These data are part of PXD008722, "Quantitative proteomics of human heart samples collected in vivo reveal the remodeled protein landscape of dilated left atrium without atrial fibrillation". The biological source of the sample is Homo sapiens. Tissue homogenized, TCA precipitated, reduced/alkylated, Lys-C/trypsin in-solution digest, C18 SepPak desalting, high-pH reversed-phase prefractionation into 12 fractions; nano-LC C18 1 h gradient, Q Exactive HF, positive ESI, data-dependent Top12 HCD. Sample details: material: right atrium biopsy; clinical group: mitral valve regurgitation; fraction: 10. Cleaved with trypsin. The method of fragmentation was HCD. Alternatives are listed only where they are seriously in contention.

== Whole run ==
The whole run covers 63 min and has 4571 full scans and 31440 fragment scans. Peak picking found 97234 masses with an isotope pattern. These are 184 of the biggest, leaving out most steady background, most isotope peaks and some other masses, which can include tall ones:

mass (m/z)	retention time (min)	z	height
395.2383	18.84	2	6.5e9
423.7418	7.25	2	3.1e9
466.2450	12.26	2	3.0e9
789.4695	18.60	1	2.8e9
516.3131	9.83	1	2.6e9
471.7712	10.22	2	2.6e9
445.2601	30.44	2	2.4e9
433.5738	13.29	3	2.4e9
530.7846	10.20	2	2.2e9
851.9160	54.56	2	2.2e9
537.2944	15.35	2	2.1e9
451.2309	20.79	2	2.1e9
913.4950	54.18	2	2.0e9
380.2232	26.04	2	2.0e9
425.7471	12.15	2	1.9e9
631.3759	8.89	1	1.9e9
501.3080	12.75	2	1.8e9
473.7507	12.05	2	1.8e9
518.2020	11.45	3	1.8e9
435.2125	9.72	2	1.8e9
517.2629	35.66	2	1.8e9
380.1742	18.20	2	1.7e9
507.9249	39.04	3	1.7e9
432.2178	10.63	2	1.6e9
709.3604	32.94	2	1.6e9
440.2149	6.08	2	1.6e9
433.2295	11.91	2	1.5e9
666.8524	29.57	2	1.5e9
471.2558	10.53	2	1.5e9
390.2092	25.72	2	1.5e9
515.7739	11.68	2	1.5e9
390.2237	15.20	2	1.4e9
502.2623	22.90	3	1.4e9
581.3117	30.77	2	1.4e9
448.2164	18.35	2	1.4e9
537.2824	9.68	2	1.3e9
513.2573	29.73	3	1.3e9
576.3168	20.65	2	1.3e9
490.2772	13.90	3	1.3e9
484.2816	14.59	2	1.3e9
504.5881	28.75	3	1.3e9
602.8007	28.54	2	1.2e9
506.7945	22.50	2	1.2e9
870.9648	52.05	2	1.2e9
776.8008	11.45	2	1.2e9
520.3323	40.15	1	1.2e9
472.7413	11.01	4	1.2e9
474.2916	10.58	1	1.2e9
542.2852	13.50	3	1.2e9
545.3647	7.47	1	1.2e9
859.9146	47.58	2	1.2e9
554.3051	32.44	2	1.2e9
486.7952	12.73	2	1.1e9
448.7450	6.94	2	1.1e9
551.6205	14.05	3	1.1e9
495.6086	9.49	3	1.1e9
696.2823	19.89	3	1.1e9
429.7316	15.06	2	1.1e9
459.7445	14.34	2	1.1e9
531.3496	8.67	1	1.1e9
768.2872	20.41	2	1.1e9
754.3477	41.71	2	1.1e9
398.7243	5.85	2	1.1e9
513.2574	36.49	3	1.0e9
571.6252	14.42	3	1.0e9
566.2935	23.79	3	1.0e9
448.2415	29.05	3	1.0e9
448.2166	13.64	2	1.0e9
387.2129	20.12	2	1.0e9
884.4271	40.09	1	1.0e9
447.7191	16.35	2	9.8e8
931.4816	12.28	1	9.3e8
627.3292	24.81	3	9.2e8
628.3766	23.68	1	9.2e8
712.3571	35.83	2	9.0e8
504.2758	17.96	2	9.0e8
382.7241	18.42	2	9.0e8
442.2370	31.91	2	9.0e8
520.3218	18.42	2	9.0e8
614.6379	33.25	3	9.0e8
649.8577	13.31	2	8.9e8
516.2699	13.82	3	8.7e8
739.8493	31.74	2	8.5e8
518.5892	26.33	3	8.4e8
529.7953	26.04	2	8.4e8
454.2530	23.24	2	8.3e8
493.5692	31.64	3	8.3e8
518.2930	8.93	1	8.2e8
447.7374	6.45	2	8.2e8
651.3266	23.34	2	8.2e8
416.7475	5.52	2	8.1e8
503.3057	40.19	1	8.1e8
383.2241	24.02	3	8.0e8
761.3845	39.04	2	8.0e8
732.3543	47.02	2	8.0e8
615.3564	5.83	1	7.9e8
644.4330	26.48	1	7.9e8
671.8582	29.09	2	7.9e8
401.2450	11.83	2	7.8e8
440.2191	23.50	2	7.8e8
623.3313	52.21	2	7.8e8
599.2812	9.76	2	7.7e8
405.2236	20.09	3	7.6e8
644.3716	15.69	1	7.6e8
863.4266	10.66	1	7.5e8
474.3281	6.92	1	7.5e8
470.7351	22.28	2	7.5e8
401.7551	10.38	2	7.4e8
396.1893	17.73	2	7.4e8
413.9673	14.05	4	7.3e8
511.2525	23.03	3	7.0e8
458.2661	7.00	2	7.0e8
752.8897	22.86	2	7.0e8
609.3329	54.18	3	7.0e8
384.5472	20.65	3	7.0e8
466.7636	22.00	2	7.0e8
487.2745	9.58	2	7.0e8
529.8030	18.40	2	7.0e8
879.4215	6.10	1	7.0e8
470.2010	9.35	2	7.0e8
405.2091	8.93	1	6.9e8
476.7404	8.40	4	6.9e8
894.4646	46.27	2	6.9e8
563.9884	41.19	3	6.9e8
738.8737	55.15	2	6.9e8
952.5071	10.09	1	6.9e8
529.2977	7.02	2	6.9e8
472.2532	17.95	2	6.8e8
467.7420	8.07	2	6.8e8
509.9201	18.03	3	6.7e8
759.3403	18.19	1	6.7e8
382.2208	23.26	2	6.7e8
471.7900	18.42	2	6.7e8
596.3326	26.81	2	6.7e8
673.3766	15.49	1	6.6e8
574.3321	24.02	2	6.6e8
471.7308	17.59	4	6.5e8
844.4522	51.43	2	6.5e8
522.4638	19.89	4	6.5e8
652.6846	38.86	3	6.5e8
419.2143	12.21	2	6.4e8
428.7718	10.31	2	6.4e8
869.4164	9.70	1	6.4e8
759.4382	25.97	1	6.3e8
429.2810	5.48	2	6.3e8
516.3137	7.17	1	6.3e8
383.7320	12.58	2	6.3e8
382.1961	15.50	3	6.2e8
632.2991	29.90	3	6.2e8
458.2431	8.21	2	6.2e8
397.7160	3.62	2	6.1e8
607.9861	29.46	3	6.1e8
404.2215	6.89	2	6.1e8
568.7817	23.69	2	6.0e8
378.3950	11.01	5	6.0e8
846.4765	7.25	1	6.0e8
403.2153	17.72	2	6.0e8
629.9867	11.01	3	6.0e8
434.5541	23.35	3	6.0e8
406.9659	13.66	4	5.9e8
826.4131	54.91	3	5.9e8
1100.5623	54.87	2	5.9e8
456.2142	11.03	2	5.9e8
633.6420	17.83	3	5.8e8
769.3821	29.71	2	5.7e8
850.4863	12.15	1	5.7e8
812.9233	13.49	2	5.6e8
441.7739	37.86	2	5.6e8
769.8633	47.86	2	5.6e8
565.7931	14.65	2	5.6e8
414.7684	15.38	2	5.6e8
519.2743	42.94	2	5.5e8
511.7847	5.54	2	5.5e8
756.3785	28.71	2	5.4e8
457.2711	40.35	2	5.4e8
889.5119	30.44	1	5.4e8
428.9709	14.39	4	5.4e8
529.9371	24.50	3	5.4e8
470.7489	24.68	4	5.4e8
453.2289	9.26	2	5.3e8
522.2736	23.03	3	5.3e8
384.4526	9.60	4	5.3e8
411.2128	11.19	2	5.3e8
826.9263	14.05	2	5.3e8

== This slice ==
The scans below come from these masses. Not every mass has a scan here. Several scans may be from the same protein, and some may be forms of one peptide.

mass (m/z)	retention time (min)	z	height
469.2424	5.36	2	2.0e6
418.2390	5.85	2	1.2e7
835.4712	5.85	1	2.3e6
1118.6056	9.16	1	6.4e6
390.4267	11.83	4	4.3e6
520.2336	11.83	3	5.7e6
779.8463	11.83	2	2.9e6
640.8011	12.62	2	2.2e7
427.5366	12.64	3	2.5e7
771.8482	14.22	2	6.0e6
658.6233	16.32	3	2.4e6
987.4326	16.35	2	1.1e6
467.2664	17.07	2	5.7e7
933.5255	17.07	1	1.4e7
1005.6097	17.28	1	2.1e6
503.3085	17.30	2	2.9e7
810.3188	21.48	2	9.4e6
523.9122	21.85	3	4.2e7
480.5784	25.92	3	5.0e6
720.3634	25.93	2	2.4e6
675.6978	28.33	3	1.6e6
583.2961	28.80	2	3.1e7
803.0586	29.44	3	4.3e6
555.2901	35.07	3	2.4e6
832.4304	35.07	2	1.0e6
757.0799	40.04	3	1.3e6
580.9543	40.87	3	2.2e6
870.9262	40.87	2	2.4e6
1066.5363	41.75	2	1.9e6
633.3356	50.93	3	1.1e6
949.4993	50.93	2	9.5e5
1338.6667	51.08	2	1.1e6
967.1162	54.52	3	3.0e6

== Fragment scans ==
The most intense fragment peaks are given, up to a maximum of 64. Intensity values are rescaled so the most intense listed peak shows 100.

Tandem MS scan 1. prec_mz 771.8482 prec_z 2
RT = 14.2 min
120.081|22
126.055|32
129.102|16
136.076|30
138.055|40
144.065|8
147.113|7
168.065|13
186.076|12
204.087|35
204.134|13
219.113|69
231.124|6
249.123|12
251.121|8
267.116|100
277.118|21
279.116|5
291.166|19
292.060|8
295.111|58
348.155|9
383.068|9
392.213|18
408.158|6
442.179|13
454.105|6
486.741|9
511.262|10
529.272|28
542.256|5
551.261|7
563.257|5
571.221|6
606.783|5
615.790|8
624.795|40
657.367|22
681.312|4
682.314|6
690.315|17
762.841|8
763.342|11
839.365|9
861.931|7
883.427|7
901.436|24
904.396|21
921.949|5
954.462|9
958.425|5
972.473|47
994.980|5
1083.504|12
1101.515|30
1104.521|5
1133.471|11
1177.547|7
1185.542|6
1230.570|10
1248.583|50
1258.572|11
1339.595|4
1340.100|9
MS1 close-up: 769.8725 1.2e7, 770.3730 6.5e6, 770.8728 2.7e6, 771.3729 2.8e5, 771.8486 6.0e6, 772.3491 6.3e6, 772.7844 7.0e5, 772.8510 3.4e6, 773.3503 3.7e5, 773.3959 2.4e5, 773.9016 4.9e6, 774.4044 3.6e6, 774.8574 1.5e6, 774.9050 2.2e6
Fragment ions:
  147.113 y1
  204.134 y2
  291.166 y3
  392.213 y4
  529.272 y5
  657.367 y6
  901.436 y8
  972.473 y9
  486.741 y9++
  1101.515 y10
  551.261 y10++
  1248.583 y11
  624.795 y11++
  690.315 y12++
  295.111 b2
  442.179 b3
  571.221 b4
  129.102 y1-H2O
  511.262 y5-H2O
  883.427 y8-H2O
  954.462 y9-H2O
  1083.504 y10-H2O
  542.256 y10-H2O++
  1230.570 y11-H2O
  615.790 y11-H2O++
  681.312 y12-H2O++
  1133.471 b9-H2O
  267.116 a2
  762.841 precursor-H2O++
  249.123 internal FE-CO
  251.121 internal MF-CO
  277.118 internal FE
  279.116 internal MF
  348.155 internal FEA
  408.158 internal MFE
  120.081 imm(F)
  136.076 imm(Y)
  763.342 precursor-H2O++ 13C
Candidate: YMFEAEDKHTSGK (firm)
Source protein: Titin (TTN, Q8WZ42)

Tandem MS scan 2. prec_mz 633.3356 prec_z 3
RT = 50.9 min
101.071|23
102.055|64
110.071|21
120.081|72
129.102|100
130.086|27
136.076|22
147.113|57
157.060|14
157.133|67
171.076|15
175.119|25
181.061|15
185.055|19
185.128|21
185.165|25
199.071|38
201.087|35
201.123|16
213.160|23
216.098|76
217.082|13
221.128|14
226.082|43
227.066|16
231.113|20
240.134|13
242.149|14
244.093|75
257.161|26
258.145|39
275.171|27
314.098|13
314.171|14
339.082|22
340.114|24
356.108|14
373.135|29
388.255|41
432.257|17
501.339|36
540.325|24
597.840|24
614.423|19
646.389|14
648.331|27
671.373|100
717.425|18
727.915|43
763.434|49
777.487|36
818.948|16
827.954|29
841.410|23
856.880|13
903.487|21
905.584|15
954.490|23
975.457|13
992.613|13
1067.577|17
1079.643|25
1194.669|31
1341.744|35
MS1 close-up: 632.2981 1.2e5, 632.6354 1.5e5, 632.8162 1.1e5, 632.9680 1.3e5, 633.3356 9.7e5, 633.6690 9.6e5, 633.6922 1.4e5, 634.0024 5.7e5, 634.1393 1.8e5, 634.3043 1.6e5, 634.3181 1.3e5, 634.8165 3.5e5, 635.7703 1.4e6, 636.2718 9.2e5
Fragment ions:
  147.113 y1
  275.171 y2
  388.255 y3
  501.339 y4
  614.423 y5
  777.487 y6
  905.584 y7
  992.613 y8
  1079.643 y9
  540.325 y9++
  1194.669 y10
  597.840 y10++
  1341.744 y11
  671.373 y11++
  727.915 y12++
  763.434 y13++
  827.954 y14++
  244.093 b2
  373.135 b3
  129.102 y1-H2O
  130.086 y1-NH3
  257.161 y2-H2O
  258.145 y2-NH3
  818.948 y14-H2O++
  226.082 b2-H2O
  227.066 b2-NH3
  356.108 b3-NH3
  216.098 a2
  157.133 internal AI-CO
  185.128 internal AI
  201.087 internal EA
  242.149 internal LQ
  314.171 internal EAI
  101.071 imm(Q)
  102.055 imm(E)
  120.081 imm(F)
  136.076 imm(Y)
Candidate: NEEAIFDSSKYIILQK (firm)
Source protein: Titin (TTN, Q8WZ42)

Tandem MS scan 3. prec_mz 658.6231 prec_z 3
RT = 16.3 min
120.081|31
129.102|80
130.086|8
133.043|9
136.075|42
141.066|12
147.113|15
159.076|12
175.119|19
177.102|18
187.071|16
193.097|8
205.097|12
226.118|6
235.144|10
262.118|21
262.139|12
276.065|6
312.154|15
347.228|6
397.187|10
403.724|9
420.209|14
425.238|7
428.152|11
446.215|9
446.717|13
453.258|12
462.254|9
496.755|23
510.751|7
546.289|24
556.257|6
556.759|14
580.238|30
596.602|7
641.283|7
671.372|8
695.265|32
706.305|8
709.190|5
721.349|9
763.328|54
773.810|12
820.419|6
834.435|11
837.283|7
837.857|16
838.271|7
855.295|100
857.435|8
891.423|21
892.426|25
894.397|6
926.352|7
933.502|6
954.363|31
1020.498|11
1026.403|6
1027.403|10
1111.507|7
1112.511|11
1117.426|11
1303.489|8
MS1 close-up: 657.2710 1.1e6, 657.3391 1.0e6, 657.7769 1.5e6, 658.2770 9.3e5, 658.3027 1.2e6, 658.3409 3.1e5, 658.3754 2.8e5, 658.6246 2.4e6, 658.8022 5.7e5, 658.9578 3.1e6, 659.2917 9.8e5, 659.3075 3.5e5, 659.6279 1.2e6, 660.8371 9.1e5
Fragment ions:
  147.113 y1
  262.139 y2
  420.209 y4
  580.238 y5
  695.265 y6
  855.295 y7
  428.152 y7++
  954.363 y8
  1117.426 y9
  1303.489 y11
  773.810 y13++
  837.857 y14++
  894.397 y15++
  596.602 y15+++
  187.071 b2
  671.372 b6
  857.435 b8
  1020.498 b9
  510.751 b9++
  129.102 y1-H2O
  130.086 y1-NH3
  837.283 y7-H2O
  838.271 y7-NH3
  159.076 a2
  276.065 internal C(cam)D
  133.043 imm(C(cam))
  136.075 imm(Y)
Candidate: ADLKDKGEYVC(cam)DC(cam)GTDK (firm)
Source protein: Titin (TTN, Q8WZ42)

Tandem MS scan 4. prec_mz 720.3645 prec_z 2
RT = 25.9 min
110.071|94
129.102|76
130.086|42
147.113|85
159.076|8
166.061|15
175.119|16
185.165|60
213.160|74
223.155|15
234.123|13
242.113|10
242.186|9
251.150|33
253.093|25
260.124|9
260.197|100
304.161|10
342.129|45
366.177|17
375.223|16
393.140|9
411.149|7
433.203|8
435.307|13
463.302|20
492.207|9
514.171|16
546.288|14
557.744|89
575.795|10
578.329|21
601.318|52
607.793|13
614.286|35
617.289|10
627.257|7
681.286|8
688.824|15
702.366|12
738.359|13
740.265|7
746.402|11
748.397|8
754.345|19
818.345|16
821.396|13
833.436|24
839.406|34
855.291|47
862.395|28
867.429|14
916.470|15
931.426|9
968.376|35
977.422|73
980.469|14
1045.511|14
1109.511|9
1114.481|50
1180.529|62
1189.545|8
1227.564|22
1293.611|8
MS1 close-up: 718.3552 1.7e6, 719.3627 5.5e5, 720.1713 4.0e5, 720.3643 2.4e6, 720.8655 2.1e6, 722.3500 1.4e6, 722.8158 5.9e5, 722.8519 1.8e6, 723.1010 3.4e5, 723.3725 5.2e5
Fragment ions:
  147.113 y1
  260.197 y2
  375.223 y3
  601.318 y5
  702.366 y6
  862.395 y7
  977.422 y8
  1114.481 y9
  557.744 y9++
  1227.564 y10
  614.286 y10++
  213.160 b2
  463.302 b4
  578.329 b5
  738.359 b6
  839.406 b7
  1180.529 b10
  1293.611 b11
  129.102 y1-H2O
  130.086 y1-NH3
  242.186 y2-H2O
  821.396 b7-H2O
  185.165 a2
  435.307 a4
  223.155 internal IH-CO
  251.150 internal IH
  253.093 internal HD
  342.129 internal PED
  366.177 internal IHD
  514.171 internal HDC(cam)T
  110.071 imm(H)
Candidate: LVIHDC(cam)TPEDIK (firm)
Source protein: Titin (TTN, Q8WZ42)

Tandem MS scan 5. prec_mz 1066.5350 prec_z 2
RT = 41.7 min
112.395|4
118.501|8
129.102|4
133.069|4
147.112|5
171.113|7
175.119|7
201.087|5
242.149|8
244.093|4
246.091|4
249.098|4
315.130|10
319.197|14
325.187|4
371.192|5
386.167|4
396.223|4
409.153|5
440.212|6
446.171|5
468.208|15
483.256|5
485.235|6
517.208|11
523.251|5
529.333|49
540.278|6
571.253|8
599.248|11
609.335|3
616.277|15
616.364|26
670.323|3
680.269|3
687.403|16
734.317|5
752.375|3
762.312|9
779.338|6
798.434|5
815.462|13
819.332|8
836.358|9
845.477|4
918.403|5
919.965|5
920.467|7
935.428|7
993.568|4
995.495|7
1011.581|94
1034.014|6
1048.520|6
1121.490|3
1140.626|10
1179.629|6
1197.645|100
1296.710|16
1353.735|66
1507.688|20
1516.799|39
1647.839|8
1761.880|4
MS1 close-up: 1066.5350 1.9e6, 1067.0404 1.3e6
Fragment ions:
  147.112 y1
  319.197 y3
  529.333 y5
  616.364 y6
  687.403 y7
  815.462 y8
  1011.581 y10
  1140.626 y11
  1197.645 y12
  1296.710 y13
  1353.735 y14
  1516.799 y15
  1647.839 y16
  1761.880 y17
  171.113 b2
  242.149 b3
  371.192 b4
  485.235 b5
  616.277 b6
  779.338 b7
  836.358 b8
  935.428 b9
  1121.490 b11
  129.102 y1-H2O
  798.434 y8-NH3
  993.568 y10-H2O
  1179.629 y12-H2O
  468.208 b5-NH3
  599.248 b6-NH3
  762.312 b7-NH3
  819.332 b8-NH3
  918.403 b9-NH3
  201.087 internal AE
  244.093 internal EN
  246.091 internal NM
  315.130 internal AEN
  325.187 internal PVQ
  386.167 internal AAEN
  396.223 internal PVQA
  409.153 internal NMY
  446.171 internal AENM
  483.256 internal PVQAS
Candidate: VAAENMYGVGEPVQASPITAK (firm)
Source protein: Titin (TTN, Q8WZ42)

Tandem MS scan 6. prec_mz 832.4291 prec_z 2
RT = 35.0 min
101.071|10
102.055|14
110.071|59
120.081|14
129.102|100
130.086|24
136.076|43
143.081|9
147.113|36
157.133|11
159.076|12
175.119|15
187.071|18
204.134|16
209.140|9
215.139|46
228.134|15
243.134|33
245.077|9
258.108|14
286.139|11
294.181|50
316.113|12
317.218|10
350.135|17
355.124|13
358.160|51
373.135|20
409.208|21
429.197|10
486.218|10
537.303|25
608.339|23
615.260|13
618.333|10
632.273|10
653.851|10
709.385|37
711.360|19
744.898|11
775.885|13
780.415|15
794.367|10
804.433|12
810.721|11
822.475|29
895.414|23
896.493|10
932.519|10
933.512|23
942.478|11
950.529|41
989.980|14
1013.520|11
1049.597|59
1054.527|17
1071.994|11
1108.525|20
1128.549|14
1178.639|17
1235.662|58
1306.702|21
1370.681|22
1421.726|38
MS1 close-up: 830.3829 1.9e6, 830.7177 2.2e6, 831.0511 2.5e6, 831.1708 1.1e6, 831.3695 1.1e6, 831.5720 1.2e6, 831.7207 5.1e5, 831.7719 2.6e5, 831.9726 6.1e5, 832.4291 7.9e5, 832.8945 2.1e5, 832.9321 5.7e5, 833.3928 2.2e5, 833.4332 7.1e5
Fragment ions:
  147.113 y1
  294.181 y2
  409.208 y3
  537.303 y4
  608.339 y5
  709.385 y6
  822.475 y7
  950.529 y8
  1049.597 y9
  1178.639 y10
  1235.662 y11
  618.333 y11++
  1306.702 y12
  653.851 y12++
  1421.726 y13
  711.360 y13++
  775.885 y14++
  243.134 b2
  358.160 b3
  429.197 b4
  486.218 b5
  615.260 b6
  1370.681 b13
  129.102 y1-H2O
  130.086 y1-NH3
  932.519 y8-H2O
  215.139 a2
  159.076 internal DA-CO
  187.071 internal DA
  228.134 internal VQ
  245.077 internal ED
  258.108 internal AGE
  286.139 internal GEV
  316.113 internal EDA
  373.135 internal EDAG
  101.071 imm(Q)
  102.055 imm(E)
  120.081 imm(F)
Candidate: LEDAGEVQLTAKDFK (firm)
Source protein: Titin (TTN, Q8WZ42)

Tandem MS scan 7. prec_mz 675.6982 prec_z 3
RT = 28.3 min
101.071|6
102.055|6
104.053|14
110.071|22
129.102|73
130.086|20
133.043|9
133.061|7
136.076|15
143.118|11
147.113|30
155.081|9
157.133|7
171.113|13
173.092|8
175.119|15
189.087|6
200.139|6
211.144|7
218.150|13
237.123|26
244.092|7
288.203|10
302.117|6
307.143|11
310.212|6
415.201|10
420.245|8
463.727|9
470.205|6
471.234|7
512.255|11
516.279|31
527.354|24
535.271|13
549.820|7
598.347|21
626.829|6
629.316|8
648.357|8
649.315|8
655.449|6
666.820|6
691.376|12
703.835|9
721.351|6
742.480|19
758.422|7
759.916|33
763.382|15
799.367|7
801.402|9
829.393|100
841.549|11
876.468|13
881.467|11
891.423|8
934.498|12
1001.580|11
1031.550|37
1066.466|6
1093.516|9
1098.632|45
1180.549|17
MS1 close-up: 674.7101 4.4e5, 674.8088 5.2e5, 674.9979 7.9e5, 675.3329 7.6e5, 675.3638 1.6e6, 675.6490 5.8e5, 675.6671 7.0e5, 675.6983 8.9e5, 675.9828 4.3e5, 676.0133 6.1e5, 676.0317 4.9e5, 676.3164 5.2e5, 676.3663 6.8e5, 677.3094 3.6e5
Fragment ions:
  147.113 y1
  218.150 y2
  527.354 y5
  655.449 y6
  742.480 y7
  841.549 y8
  1001.580 y9
  1098.632 y10
  549.820 y10++
  598.347 y11++
  471.234 b4
  829.393 b8
  415.201 b8++
  463.727 b9++
  512.255 b10++
  129.102 y1-H2O
  130.086 y1-NH3
  200.139 y2-H2O
  173.092 a2
  801.402 a8
  310.212 internal PLV
  102.055 imm(E)
  133.043 imm(C(cam))
Candidate: AENRFGPGPPC(cam)VSKPLVAK picked at isotope +1 (firm)
Source protein: Titin (TTN, Q8WZ42)

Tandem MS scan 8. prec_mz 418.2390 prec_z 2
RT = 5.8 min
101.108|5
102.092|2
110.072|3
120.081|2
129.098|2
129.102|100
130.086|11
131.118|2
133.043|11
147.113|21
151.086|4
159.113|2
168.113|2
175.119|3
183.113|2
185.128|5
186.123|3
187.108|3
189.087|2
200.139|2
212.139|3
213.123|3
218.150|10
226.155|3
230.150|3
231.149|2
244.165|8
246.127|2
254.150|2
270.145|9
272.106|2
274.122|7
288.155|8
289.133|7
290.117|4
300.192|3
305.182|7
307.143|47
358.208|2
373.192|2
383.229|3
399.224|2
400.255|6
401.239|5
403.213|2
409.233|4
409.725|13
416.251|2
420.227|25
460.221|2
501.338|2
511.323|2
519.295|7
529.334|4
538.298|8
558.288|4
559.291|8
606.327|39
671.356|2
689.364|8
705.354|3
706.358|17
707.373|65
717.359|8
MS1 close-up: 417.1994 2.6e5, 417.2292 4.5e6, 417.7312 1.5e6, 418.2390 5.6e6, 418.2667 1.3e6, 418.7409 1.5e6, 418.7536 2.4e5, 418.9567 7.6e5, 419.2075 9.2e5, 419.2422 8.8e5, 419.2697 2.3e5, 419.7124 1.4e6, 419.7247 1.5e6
Fragment ions:
  147.113 y1
  307.143 y2
  420.227 y3
  519.295 y4
  606.327 y5
  707.373 y6
  230.150 b2
  416.251 b4
  529.334 b5
  689.364 b6
  129.102 y1-H2O
  130.086 y1-NH3
  289.133 y2-H2O
  290.117 y2-NH3
  212.139 b2-H2O
  213.123 b2-NH3
  399.224 b4-NH3
  511.323 b5-H2O
  671.356 b6-H2O
  101.108 a1
  501.338 a5
  409.233 precursor-H2O++
  409.725 precursor-NH3++
  159.113 internal SV-CO
  187.108 internal SV
  189.087 internal TS
  246.127 internal LC(cam)-CO
  270.145 internal TSV-H2O
  274.122 internal LC(cam)
  288.155 internal TSV
  300.192 internal SVL
  373.192 internal VLC(cam)
  401.239 internal TSVL
  460.221 internal SVLC(cam)
  133.043 imm(C(cam))
Candidate: KTSVLC(cam)K (firm)
Source protein: Titin (TTN, Q8WZ42)

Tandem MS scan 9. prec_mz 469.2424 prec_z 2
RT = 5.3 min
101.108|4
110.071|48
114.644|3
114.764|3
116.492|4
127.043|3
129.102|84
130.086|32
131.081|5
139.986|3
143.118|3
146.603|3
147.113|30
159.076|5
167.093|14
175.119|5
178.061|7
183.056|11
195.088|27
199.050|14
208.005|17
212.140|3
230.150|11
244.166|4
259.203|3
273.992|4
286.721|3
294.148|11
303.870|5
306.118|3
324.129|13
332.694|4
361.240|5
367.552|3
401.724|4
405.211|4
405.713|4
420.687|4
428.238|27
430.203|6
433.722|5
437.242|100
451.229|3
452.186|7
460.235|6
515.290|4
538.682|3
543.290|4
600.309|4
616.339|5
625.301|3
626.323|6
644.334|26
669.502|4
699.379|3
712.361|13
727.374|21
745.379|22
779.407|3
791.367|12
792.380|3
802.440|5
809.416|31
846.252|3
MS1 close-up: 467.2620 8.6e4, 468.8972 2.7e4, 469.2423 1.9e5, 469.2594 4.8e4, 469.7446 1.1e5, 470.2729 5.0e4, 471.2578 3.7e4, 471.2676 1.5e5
Fragment ions:
  147.113 y1
  294.148 y2
  332.694 y5++
  779.407 y6
  433.722 y7++
  159.076 b2
  430.203 b4
  543.290 b5
  644.334 b6
  791.367 b7
  129.102 y1-H2O
  130.086 y1-NH3
  230.150 y2-CH4SO
  802.440 y7-CH4SO
  401.724 y7-CH4SO++
  626.323 b6-H2O
  727.374 b7-CH4SO
  131.081 a2
  515.290 a5
  616.339 a6
  437.242 precursor-CH4SO++
  460.235 precursor-H2O++
  101.108 imm(K)
Candidate: ASDRLTM(ox)K (firm)
Source protein: Titin (TTN, Q8WZ42)

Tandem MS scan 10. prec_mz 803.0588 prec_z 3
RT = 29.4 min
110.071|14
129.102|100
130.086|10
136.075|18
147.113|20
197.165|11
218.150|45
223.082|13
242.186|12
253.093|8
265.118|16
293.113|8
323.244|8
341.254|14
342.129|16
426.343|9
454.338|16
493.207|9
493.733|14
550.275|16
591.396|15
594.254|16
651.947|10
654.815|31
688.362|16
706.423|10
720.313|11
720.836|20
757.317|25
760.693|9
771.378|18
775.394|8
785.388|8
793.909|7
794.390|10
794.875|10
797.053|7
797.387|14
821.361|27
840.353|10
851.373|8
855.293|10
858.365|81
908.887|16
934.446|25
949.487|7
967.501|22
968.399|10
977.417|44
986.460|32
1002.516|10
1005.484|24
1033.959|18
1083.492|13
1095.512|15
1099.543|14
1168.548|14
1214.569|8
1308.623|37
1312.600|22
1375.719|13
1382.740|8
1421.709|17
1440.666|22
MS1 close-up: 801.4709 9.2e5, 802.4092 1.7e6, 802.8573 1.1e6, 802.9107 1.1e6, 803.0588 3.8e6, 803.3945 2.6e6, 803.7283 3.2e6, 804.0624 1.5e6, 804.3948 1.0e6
Fragment ions:
  147.113 y1
  218.150 y2
  493.207 y4
  594.254 y5
  757.317 y6
  858.365 y7
  986.460 y8
  493.733 y8++
  1099.543 y9
  550.275 y9++
  1214.569 y10
  1440.666 y12
  720.836 y12++
  851.373 y14++
  908.887 y15++
  977.417 y16++
  1033.959 y17++
  1083.492 y18++
  242.186 b2
  341.254 b3
  454.338 b4
  591.396 b5
  706.423 b6
  967.501 b8
  1308.623 b11
  654.815 b11++
  1421.709 b12
  1095.512 b18++
  129.102 y1-H2O
  130.086 y1-NH3
  840.353 y7-H2O
  323.244 b3-H2O
  949.487 b8-H2O
  426.343 a4
  797.053 precursor-H2O+++
  797.387 precursor-NH3+++
  253.093 internal HD
  265.118 internal TY
  342.129 internal PED
  110.071 imm(H)
  136.075 imm(Y)
Candidate: KLVIHDC(cam)TPEDIKTYTC(cam)DAK (firm)
Source protein: Titin (TTN, Q8WZ42)
Probably mixed in: YEGSYALTSEEAER (2+, m/z 802.86): b2 293.113, y6 720.313, y7 821.361, y8 934.446, y9 1005.484, y10 1168.548, y12 1312.600

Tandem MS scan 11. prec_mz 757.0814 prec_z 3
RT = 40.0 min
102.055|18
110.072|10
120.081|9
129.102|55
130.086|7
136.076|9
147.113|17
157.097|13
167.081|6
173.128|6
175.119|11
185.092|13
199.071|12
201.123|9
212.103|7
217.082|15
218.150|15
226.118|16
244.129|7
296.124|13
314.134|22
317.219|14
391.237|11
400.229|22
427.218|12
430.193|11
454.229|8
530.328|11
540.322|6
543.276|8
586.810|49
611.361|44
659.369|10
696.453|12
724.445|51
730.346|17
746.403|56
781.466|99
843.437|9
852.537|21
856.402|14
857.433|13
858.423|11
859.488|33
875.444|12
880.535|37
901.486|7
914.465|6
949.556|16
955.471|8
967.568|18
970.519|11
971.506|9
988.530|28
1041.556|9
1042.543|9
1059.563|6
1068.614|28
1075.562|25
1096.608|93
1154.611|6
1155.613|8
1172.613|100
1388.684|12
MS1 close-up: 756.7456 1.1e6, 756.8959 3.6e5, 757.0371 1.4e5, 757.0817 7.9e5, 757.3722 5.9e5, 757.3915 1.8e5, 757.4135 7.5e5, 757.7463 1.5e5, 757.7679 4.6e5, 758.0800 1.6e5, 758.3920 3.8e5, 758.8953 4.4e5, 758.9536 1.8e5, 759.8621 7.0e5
Fragment ions:
  147.113 y1
  218.150 y2
  317.219 y3
  530.328 y5
  659.369 y6
  746.403 y7
  859.488 y8
  988.530 y9
  1075.562 y10
  1172.613 y11
  586.810 y11++
  1388.684 y13
  971.506 y19++
  540.322 b5
  611.361 b6
  724.445 b7
  781.466 b8
  391.237 b8++
  880.535 b9
  967.568 b10
  1096.608 b11
  129.102 y1-H2O
  130.086 y1-NH3
  201.123 y2-NH3
  970.519 y9-H2O
  1154.611 y11-H2O
  120.081 b2-NH3++
  949.556 b10-H2O
  696.453 a7
  852.537 a9
  1068.614 a11
  157.097 internal GV
  167.081 internal PS-H2O
  185.092 internal PS
  199.071 internal SE-H2O
  217.082 internal SE
  226.118 internal GVS-H2O
  244.129 internal GVS
  296.124 internal SEP-H2O
  314.134 internal SEP
  427.218 internal PSEI
  430.193 internal SENV
  102.055 imm(E)
  1155.613 y11-H2O 13C
Candidate: VRAVNAIGVSEPSEISENVVAK picked at isotope +1 (firm)
Source protein: Titin (TTN, Q8WZ42)

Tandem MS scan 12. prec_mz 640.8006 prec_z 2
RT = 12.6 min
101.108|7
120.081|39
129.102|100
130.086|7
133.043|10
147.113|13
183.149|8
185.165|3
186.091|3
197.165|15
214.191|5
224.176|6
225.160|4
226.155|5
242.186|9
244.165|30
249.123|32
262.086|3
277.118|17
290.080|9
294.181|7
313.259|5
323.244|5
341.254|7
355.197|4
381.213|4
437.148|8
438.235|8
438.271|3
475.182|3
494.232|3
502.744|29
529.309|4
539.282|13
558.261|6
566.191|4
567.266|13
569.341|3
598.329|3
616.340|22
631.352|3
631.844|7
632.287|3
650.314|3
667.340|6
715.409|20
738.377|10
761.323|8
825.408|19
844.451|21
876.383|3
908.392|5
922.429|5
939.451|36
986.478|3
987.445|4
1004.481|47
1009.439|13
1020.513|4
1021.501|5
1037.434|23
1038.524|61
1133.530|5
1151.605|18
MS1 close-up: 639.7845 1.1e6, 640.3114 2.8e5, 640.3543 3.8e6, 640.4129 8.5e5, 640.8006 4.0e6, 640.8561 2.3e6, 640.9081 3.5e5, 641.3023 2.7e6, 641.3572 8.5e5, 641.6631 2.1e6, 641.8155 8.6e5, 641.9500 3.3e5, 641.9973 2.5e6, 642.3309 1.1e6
Fragment ions:
  147.113 y1
  244.165 y2
  529.309 y4
  616.340 y5
  715.409 y6
  844.451 y7
  1004.481 y8
  502.744 y8++
  1133.530 y9
  567.266 y9++
  277.118 b2
  437.148 b3
  566.191 b4
  908.392 b7
  1037.434 b8
  129.102 y1-H2O
  130.086 y1-NH3
  226.155 y2-H2O
  355.197 y3-H2O
  598.329 y5-H2O
  986.478 y8-H2O
  494.232 y8-NH3++
  558.261 y9-H2O++
  249.123 a2
  1009.439 a8
  632.287 precursor-NH3++
  262.086 internal EC(cam)-CO
  290.080 internal EC(cam)
  101.108 imm(K)
  120.081 imm(F)
  133.043 imm(C(cam))
Candidate: FEC(cam)EVSREPK (firm)
Source protein: Titin (TTN, Q8WZ42)
Probably mixed in: KIVNSAQTGSFK (2+, m/z 640.35): b2 242.186, y2 294.181, b3 341.254, y3 381.213, y4 438.235, y5 539.282, y6 667.340, y7 738.377, y8 825.408, y9 939.451, y10 1038.524, y11 1151.605

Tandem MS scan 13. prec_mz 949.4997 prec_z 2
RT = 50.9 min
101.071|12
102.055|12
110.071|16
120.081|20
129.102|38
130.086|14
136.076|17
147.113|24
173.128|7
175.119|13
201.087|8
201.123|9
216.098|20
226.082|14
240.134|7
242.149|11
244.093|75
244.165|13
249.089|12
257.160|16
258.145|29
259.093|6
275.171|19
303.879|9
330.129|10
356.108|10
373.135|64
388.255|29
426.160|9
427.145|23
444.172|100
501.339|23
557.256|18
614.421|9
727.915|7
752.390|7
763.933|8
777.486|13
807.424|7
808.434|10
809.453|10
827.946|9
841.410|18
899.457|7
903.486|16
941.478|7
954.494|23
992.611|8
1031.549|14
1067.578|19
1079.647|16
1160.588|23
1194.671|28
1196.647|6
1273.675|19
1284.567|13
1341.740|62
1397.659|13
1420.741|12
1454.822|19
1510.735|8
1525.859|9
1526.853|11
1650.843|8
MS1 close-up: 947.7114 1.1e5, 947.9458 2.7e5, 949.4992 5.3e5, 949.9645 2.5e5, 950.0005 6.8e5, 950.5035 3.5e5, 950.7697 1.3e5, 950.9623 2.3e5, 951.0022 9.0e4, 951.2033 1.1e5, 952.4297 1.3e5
The same neutral mass as scan 2, at another charge and at about the same time. The peaks in common include scan 2's y4, y5, y6, y8, y9, y10, y11 and y12++.
Fragment ions:
  147.113 y1
  275.171 y2
  388.255 y3
  501.339 y4
  614.421 y5
  777.486 y6
  992.611 y8
  1079.647 y9
  1194.671 y10
  1341.740 y11
  1454.822 y12
  727.915 y12++
  1525.859 y13
  244.093 b2
  373.135 b3
  444.172 b4
  557.256 b5
  1284.567 b11
  1397.659 b12
  1510.735 b13
  129.102 y1-H2O
  130.086 y1-NH3
  257.160 y2-H2O
  258.145 y2-NH3
  226.082 b2-H2O
  356.108 b3-NH3
  426.160 b4-H2O
  427.145 b4-NH3
  216.098 a2
  201.087 internal EA
  242.149 internal LQ
  259.093 internal EE
  330.129 internal EEA
  101.071 imm(Q)
  102.055 imm(E)
  120.081 imm(F)
  136.076 imm(Y)
  1526.853 y13 13C
Candidate: NEEAIFDSSKYIILQK (firm)
Source protein: Titin (TTN, Q8WZ42)

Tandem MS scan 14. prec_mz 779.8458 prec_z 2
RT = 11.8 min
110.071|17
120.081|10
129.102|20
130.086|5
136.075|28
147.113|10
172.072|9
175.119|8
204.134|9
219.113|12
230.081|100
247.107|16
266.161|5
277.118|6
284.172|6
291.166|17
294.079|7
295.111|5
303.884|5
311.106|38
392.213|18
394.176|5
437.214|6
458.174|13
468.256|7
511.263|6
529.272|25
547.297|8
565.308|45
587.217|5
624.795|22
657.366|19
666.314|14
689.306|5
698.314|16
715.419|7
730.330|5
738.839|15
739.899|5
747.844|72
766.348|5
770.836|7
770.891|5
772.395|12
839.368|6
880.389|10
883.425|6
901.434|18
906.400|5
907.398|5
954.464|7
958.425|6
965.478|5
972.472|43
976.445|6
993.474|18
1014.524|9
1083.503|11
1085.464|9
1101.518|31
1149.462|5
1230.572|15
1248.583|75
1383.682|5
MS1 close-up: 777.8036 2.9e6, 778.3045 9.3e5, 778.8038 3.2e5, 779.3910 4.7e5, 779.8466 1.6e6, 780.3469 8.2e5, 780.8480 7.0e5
Relative to scan 1, the neutral mass is about 16.00 Da heavier. The peaks in common include scan 1's y4, y5, y6, y8, y9, y10, y11 and y11++. Shifted by that mass, divided by the ion's charge: that scan's b2 to 311.106, b3 to 458.174, b4 to 587.217, y12++ to 698.314.
Fragment ions:
  147.113 y1
  204.134 y2
  291.166 y3
  392.213 y4
  529.272 y5
  657.366 y6
  772.395 y7
  901.434 y8
  972.472 y9
  1101.518 y10
  1248.583 y11
  624.795 y11++
  698.314 y12++
  311.106 b2
  458.174 b3
  587.217 b4
  129.102 y1-H2O
  130.086 y1-NH3
  511.263 y5-H2O
  883.425 y8-H2O
  954.464 y9-H2O
  1083.503 y10-H2O
  1230.572 y11-H2O
  666.314 y12-CH4SO++
  689.306 y12-H2O++
  247.107 b2-CH4SO
  394.176 b3-CH4SO
  1149.462 b9-H2O
  747.844 precursor-CH4SO++
  770.836 precursor-H2O++
  266.161 internal KH
  277.118 internal FE
  295.111 internal M(ox)F
  110.071 imm(H)
  120.081 imm(F)
  136.075 imm(Y)
Candidate: YM(ox)FEAEDKHTSGK (firm)
Source protein: Titin (TTN, Q8WZ42)

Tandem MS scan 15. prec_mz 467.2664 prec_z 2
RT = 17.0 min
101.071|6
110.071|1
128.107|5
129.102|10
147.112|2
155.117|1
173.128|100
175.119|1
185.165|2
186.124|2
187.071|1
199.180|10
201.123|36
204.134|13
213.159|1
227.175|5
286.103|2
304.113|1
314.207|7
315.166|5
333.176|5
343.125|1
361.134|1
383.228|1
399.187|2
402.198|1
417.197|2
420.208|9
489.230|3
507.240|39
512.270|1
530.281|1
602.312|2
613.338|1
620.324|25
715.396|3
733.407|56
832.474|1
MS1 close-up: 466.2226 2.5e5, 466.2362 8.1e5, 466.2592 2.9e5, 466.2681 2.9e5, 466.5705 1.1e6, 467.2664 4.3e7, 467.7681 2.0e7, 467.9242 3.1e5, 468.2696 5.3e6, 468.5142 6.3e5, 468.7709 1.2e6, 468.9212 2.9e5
Fragment ions:
  147.112 y1
  204.134 y2
  333.176 y3
  420.208 y4
  507.240 y5
  620.324 y6
  733.407 y7
  832.474 y8
  201.123 b2
  314.207 b3
  129.102 y1-H2O
  186.124 y2-H2O
  315.166 y3-H2O
  402.198 y4-H2O
  489.230 y5-H2O
  602.312 y6-H2O
  715.396 y7-H2O
  173.128 a2
  185.165 internal VL-CO
  187.071 internal EG
  199.180 internal LI-CO
  213.159 internal VL
  227.175 internal LI
  286.103 internal SSE-H2O
  304.113 internal SSE
  361.134 internal SSEG
  417.197 internal ISSE
Candidate: TVLISSEGK (firm)
Source protein: Titin (TTN, Q8WZ42)

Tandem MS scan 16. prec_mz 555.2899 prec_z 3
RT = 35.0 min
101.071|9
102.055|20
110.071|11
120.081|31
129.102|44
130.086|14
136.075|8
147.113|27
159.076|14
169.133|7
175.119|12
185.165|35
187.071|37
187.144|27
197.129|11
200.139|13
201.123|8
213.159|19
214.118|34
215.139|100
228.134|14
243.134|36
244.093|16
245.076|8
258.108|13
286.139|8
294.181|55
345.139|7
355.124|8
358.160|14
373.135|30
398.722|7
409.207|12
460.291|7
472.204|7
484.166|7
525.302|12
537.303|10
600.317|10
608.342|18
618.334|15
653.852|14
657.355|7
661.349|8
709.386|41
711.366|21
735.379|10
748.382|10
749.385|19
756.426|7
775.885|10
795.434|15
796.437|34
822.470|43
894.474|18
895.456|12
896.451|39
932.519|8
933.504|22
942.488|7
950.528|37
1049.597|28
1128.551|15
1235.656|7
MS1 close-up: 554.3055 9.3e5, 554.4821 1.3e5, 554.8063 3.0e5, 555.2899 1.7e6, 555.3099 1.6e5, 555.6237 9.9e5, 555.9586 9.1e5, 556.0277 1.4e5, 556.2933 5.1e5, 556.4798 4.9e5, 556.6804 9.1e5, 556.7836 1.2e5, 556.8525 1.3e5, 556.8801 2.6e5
The same neutral mass as scan 6, at another charge and at about the same time. The peaks in common include scan 6's y7, y8, y9, y11, y11++, y12++, y13++ and y14++.
Fragment ions:
  147.113 y1
  294.181 y2
  409.207 y3
  537.303 y4
  608.342 y5
  709.386 y6
  822.470 y7
  950.528 y8
  1049.597 y9
  525.302 y9++
  1235.656 y11
  618.334 y11++
  653.852 y12++
  711.366 y13++
  775.885 y14++
  243.134 b2
  358.160 b3
  129.102 y1-H2O
  130.086 y1-NH3
  932.519 y8-H2O
  933.504 y8-NH3
  215.139 a2
  159.076 internal DA-CO
  187.071 internal DA
  200.139 internal AK
  228.134 internal VQ
  244.093 internal DAG
  245.076 internal ED
  258.108 internal AGE
  286.139 internal GEV
  373.135 internal EDAG
  101.071 imm(Q)
  102.055 imm(E)
  120.081 imm(F)
Candidate: LEDAGEVQLTAKDFK (firm)
Source protein: Titin (TTN, Q8WZ42)

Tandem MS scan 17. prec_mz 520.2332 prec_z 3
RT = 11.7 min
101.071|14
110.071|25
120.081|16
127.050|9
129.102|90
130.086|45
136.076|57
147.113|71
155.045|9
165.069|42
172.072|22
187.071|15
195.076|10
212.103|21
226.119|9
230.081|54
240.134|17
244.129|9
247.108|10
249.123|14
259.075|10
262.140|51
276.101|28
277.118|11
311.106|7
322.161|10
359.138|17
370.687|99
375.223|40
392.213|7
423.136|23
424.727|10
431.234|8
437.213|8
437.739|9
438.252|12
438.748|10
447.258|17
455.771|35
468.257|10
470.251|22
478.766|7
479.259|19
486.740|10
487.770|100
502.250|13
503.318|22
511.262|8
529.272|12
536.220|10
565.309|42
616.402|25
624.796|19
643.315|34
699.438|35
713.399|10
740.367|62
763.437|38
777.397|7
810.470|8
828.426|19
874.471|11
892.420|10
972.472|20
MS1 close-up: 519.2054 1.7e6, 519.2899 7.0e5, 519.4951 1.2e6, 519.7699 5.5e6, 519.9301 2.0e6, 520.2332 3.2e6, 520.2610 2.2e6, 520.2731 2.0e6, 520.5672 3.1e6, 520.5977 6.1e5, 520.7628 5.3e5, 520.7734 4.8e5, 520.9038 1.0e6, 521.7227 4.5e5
Same neutral mass as scan 14, in a different charge state and at about the same time. The peaks in common include scan 14's b2, y1, y4, y5, y9 and y11++.
Fragment ions:
  147.113 y1
  392.213 y4
  529.272 y5
  972.472 y9
  486.740 y9++
  624.796 y11++
  311.106 b2
  129.102 y1-H2O
  130.086 y1-NH3
  511.262 y5-H2O
  247.108 b2-CH4SO
  110.071 imm(H)
  120.081 imm(F)
  136.076 imm(Y)
Candidate: YM(ox)FEAEDKHTSGK (good)
Source protein: Titin (TTN, Q8WZ42)

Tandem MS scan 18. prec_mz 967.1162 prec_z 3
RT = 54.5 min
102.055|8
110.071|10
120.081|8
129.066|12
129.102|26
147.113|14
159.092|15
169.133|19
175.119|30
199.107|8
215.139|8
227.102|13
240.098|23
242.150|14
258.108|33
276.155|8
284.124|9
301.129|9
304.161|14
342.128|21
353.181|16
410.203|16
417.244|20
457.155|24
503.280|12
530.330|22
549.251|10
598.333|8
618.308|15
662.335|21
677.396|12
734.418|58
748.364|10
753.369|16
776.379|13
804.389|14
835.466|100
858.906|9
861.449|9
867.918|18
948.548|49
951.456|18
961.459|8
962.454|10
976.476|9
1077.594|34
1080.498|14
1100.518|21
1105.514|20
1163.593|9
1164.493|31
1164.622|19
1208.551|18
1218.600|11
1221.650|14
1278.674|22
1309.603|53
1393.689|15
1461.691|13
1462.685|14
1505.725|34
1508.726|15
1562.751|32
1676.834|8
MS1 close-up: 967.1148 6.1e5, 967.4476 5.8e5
Fragment ions:
  175.119 y1
  304.161 y2
  417.244 y3
  530.330 y4
  677.396 y5
  734.418 y6
  835.466 y7
  948.548 y8
  1077.594 y9
  1164.622 y10
  1221.650 y11
  1278.674 y12
  1393.689 y13
  1508.726 y14
  867.918 y16++
  549.251 b4
  662.335 b5
  776.379 b6
  962.454 b7
  858.906 y16-H2O++
  598.333 b5-CH4SO
  1100.518 b9-CH4SO
  199.107 internal PE-CO
  215.139 internal IT
  227.102 internal PE
  301.129 internal NW
  342.128 internal DPE
  457.155 internal DPED
  102.055 imm(E)
  120.081 imm(F)
  159.092 imm(W)
Candidate: KM(ox)C(cam)LLNWSDPEDDGGSEITGFIIER picked at isotope +1 (firm)
Source protein: Titin (TTN, Q8WZ42)

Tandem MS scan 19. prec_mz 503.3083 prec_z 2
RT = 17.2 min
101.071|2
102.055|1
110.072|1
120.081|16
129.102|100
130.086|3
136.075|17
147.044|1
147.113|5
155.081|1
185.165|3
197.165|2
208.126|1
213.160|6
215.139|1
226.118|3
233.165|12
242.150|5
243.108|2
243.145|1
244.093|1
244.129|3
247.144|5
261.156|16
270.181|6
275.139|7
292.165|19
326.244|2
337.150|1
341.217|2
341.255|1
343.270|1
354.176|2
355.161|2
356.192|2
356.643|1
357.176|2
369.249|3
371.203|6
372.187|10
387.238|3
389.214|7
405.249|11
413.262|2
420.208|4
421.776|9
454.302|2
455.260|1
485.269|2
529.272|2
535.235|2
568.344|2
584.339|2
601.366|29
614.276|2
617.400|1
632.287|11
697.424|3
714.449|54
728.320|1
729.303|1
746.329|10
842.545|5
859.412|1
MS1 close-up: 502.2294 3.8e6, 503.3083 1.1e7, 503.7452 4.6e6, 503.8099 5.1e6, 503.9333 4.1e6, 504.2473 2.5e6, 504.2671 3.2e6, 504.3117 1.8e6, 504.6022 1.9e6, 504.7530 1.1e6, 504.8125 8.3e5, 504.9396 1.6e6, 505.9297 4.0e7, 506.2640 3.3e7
Fragment ions:
  147.113 y1
  261.156 y2
  389.214 y3
  601.366 y5
  714.449 y6
  842.545 y7
  421.776 y7++
  292.165 b2
  405.249 b3
  617.400 b5
  129.102 y1-H2O
  130.086 y1-NH3
  243.145 y2-H2O
  244.129 y2-NH3
  371.203 y3-H2O
  372.187 y3-NH3
  485.269 y4-NH3
  584.339 y5-NH3
  697.424 y6-NH3
  413.262 y7-NH3++
  275.139 b2-NH3
  387.238 b3-H2O
  185.165 internal IV-CO
  213.160 internal IV
  242.150 internal LQ
  243.108 internal QN
  326.244 internal IVL
  341.217 internal VLQ
  341.255 internal KIV
  356.192 internal LQN
  454.302 internal IVLQ
  455.260 internal VLQN
  101.071 imm(Q)
  136.075 imm(Y)
Candidate: YKIVLQNK (firm)
Source protein: Titin (TTN, Q8WZ42)

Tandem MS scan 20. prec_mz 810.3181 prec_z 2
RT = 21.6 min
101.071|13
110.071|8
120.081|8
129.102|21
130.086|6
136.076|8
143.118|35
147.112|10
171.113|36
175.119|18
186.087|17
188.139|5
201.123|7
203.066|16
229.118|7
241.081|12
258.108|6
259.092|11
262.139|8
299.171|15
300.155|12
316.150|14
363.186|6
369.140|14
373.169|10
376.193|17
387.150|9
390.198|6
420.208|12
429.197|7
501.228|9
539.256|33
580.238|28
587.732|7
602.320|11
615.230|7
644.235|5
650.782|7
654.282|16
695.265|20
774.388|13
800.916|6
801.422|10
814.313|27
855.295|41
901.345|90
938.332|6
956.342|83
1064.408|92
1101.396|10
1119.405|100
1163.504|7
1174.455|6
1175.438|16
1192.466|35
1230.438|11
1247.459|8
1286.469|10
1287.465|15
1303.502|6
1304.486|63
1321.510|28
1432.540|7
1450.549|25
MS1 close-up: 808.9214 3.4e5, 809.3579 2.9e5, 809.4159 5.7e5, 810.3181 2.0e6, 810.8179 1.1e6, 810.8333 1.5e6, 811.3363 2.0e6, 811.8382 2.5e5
Fragment ions:
  147.112 y1
  262.139 y2
  363.186 y3
  420.208 y4
  580.238 y5
  695.265 y6
  855.295 y7
  956.342 y8
  1119.405 y9
  1247.459 y10
  1304.486 y11
  203.066 b2
  316.150 b3
  373.169 b4
  501.228 b5
  129.102 y1-H2O
  130.086 y1-NH3
  938.332 y8-H2O
  1101.396 y9-H2O
  1230.438 y10-NH3
  615.230 y10-H2O++
  1286.469 y11-H2O
  1287.465 y11-NH3
  644.235 y11-NH3++
  143.118 internal IG-CO
  171.113 internal IG
  186.087 internal GQ
  201.123 internal DI-CO
  229.118 internal DI
  299.171 internal IGQ
  101.071 imm(Q)
  136.076 imm(Y)
Candidate: SDIGQYTC(cam)DC(cam)GTDK (firm)
Source protein: Titin (TTN, Q8WZ42)

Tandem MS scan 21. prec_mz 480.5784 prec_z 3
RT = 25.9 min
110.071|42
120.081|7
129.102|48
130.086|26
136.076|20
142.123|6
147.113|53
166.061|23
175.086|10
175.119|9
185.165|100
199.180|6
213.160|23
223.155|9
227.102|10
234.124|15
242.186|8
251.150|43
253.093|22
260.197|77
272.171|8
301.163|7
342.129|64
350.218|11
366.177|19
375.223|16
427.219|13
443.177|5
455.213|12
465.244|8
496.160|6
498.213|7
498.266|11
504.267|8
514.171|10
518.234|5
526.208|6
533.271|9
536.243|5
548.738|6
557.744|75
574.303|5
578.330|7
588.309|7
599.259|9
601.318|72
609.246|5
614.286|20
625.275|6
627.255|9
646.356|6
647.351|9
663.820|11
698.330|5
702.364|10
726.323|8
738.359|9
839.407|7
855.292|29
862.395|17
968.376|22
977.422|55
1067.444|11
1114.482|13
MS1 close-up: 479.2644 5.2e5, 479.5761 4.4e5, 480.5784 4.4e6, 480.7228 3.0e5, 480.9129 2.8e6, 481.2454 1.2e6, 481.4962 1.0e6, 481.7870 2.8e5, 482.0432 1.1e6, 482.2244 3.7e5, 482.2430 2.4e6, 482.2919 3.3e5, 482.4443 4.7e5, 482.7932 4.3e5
The same neutral mass as scan 4, in a different charge state and at about the same time. Recurring here: that scan's y3, y5, y6, y7, y8, y9, y9++ and y10++.
Fragment ions:
  147.113 y1
  260.197 y2
  375.223 y3
  504.267 y4
  601.318 y5
  301.163 y5++
  702.364 y6
  862.395 y7
  977.422 y8
  1114.482 y9
  557.744 y9++
  614.286 y10++
  663.820 y11++
  213.160 b2
  578.330 b5
  738.359 b6
  839.407 b7
  129.102 y1-H2O
  130.086 y1-NH3
  242.186 y2-H2O
  548.738 y9-H2O++
  185.165 a2
  223.155 internal IH-CO
  227.102 internal PE
  251.150 internal IH
  253.093 internal HD
  342.129 internal PED
  350.218 internal VIH
  366.177 internal IHD
  443.177 internal TPED
  455.213 internal PEDI
  465.244 internal VIHD
  514.171 internal HDC(cam)T
  526.208 internal IHDC(cam)
  110.071 imm(H)
Candidate: LVIHDC(cam)TPEDIK (firm)
Source protein: Titin (TTN, Q8WZ42)

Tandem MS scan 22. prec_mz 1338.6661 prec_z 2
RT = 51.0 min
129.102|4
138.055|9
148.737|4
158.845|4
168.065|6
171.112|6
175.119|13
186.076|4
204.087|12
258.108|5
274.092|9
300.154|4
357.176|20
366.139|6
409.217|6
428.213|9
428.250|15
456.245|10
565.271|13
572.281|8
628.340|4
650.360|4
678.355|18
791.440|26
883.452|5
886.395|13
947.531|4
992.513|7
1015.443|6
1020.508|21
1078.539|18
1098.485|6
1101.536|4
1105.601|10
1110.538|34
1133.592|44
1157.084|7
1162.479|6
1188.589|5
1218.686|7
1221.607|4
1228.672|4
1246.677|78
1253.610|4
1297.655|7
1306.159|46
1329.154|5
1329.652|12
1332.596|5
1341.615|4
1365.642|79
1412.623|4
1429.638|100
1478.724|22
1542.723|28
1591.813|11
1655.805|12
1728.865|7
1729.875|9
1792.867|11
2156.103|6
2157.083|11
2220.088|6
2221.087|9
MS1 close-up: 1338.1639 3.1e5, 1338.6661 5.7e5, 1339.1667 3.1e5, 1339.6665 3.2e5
Fragment ions:
  175.119 y1
  409.217 y3
  572.281 y4
  886.395 y7
  1015.443 y8
  1162.479 y9
  1332.596 y11
  1429.638 y12
  1542.723 y13
  1655.805 y14
  1792.867 y15
  2220.088 y19
  1110.538 y19++
  1188.589 y21++
  171.112 b2
  300.154 b3
  357.176 b4
  456.245 b5
  883.452 b9
  1020.508 b10
  1133.592 b11
  1246.677 b12
  1098.485 y9-CH4SO
  1365.642 y12-CH4SO
  1412.623 y12-NH3
  1478.724 y13-CH4SO
  1591.813 y14-CH4SO
  1728.865 y15-CH4SO
  1078.539 y19-CH4SO++
  1101.536 y19-H2O++
  1228.672 b12-H2O
  428.250 a5
  992.513 a10
  1105.601 a11
  1218.686 a12
  1306.159 precursor-CH4SO++
  1329.154 precursor-H2O++
  1329.652 precursor-NH3++
  258.108 internal QE
  428.213 internal PTTQ
  565.271 internal PTTQH
  678.355 internal PTTQHL
  1729.875 y15-CH4SO 13C
  2221.087 y19 13C
Candidate: VAEGVPTTQHLLPGLM(ox)EGQEYSFR picked at isotope +1 (firm)
Source protein: Titin (TTN, Q8WZ42)

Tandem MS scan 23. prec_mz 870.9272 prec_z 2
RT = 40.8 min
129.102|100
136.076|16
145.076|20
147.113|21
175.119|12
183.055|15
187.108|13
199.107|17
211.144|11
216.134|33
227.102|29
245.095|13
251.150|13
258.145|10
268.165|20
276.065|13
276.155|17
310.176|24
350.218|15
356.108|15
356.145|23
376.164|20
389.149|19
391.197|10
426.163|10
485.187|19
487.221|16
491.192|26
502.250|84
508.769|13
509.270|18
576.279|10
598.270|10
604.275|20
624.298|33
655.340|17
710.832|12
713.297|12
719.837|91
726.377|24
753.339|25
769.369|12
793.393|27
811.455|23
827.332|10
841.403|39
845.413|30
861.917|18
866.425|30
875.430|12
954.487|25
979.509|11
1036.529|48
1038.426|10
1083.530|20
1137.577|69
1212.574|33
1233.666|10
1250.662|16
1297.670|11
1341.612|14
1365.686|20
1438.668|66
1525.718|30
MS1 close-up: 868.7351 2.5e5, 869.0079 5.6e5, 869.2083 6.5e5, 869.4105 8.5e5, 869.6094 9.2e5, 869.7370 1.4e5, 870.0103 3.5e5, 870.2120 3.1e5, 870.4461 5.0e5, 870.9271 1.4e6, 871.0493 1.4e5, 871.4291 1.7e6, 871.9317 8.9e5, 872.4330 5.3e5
Fragment ions:
  147.113 y1
  310.176 y2
  624.298 y5
  753.339 y6
  866.425 y7
  979.509 y8
  1036.529 y9
  1137.577 y10
  1250.662 y11
  1365.686 y12
  1525.718 y13
  216.134 b2
  376.164 b3
  491.192 b4
  604.275 b5
  875.430 b8
  129.102 y1-H2O
  199.107 b2-NH3
  576.279 a5
  861.917 precursor-H2O++
  389.149 internal C(cam)DI
  136.076 imm(Y)
Candidate: SKC(cam)DITGLLEGQEYK (firm)
Source protein: Titin (TTN, Q8WZ42)

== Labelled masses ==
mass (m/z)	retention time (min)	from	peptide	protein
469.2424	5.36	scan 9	ASDRLTM(ox)K	TTN
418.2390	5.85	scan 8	KTSVLC(cam)K	TTN
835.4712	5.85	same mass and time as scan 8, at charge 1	KTSVLC(cam)K	TTN
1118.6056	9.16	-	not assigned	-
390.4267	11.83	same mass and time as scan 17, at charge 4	YM(ox)FEAEDKHTSGK	TTN
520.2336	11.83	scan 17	YM(ox)FEAEDKHTSGK	TTN
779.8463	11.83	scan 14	YM(ox)FEAEDKHTSGK	TTN
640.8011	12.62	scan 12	FEC(cam)EVSREPK	TTN
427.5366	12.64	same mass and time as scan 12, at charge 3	FEC(cam)EVSREPK	TTN
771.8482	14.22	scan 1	YMFEAEDKHTSGK	TTN
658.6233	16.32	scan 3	ADLKDKGEYVC(cam)DC(cam)GTDK	TTN
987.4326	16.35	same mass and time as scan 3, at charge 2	ADLKDKGEYVC(cam)DC(cam)GTDK	TTN
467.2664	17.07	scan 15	TVLISSEGK	TTN
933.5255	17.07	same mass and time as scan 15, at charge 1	TVLISSEGK	TTN
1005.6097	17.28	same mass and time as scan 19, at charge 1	YKIVLQNK	TTN
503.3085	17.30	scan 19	YKIVLQNK	TTN
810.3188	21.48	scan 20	SDIGQYTC(cam)DC(cam)GTDK	TTN
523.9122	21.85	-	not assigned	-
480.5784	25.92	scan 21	LVIHDC(cam)TPEDIK	TTN
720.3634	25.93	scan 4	LVIHDC(cam)TPEDIK	TTN
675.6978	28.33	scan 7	AENRFGPGPPC(cam)VSKPLVAK picked at isotope +1	TTN
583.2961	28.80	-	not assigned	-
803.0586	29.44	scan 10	KLVIHDC(cam)TPEDIKTYTC(cam)DAK	TTN
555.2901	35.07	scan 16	LEDAGEVQLTAKDFK	TTN
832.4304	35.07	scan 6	LEDAGEVQLTAKDFK	TTN
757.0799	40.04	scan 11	VRAVNAIGVSEPSEISENVVAK picked at isotope +1	TTN
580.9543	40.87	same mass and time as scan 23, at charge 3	SKC(cam)DITGLLEGQEYK	TTN
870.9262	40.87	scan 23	SKC(cam)DITGLLEGQEYK	TTN
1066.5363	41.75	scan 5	VAAENMYGVGEPVQASPITAK	TTN
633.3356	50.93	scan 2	NEEAIFDSSKYIILQK	TTN
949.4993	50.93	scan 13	NEEAIFDSSKYIILQK	TTN
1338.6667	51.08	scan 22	VAEGVPTTQHLLPGLM(ox)EGQEYSFR picked at isotope +1	TTN
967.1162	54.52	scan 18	KM(ox)C(cam)LLNWSDPEDDGGSEITGFIIER picked at isotope +1	TTN

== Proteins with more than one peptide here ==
- Scans 1, 2, 3, 4, 5, 6, 7, 8, 9, 10, 11, 12, 13, 14, 15, 16, 17, 18, 19, 20, 21, 22 and 23: 18 peptides of Titin (TTN, Q8WZ42). These scans cover residues 12545-12553, 12650-12666, 12786-12795, 12836-12848, 13009-13022, 13186-13200, 13267-13286, 13602-13617, 13994-14001, 14784-14804, 14960-14983, 15287-15308, 15356-15363, 15742-15748, 15806-15824, 16138-16162 and 16179-16193 of its 34350 residues.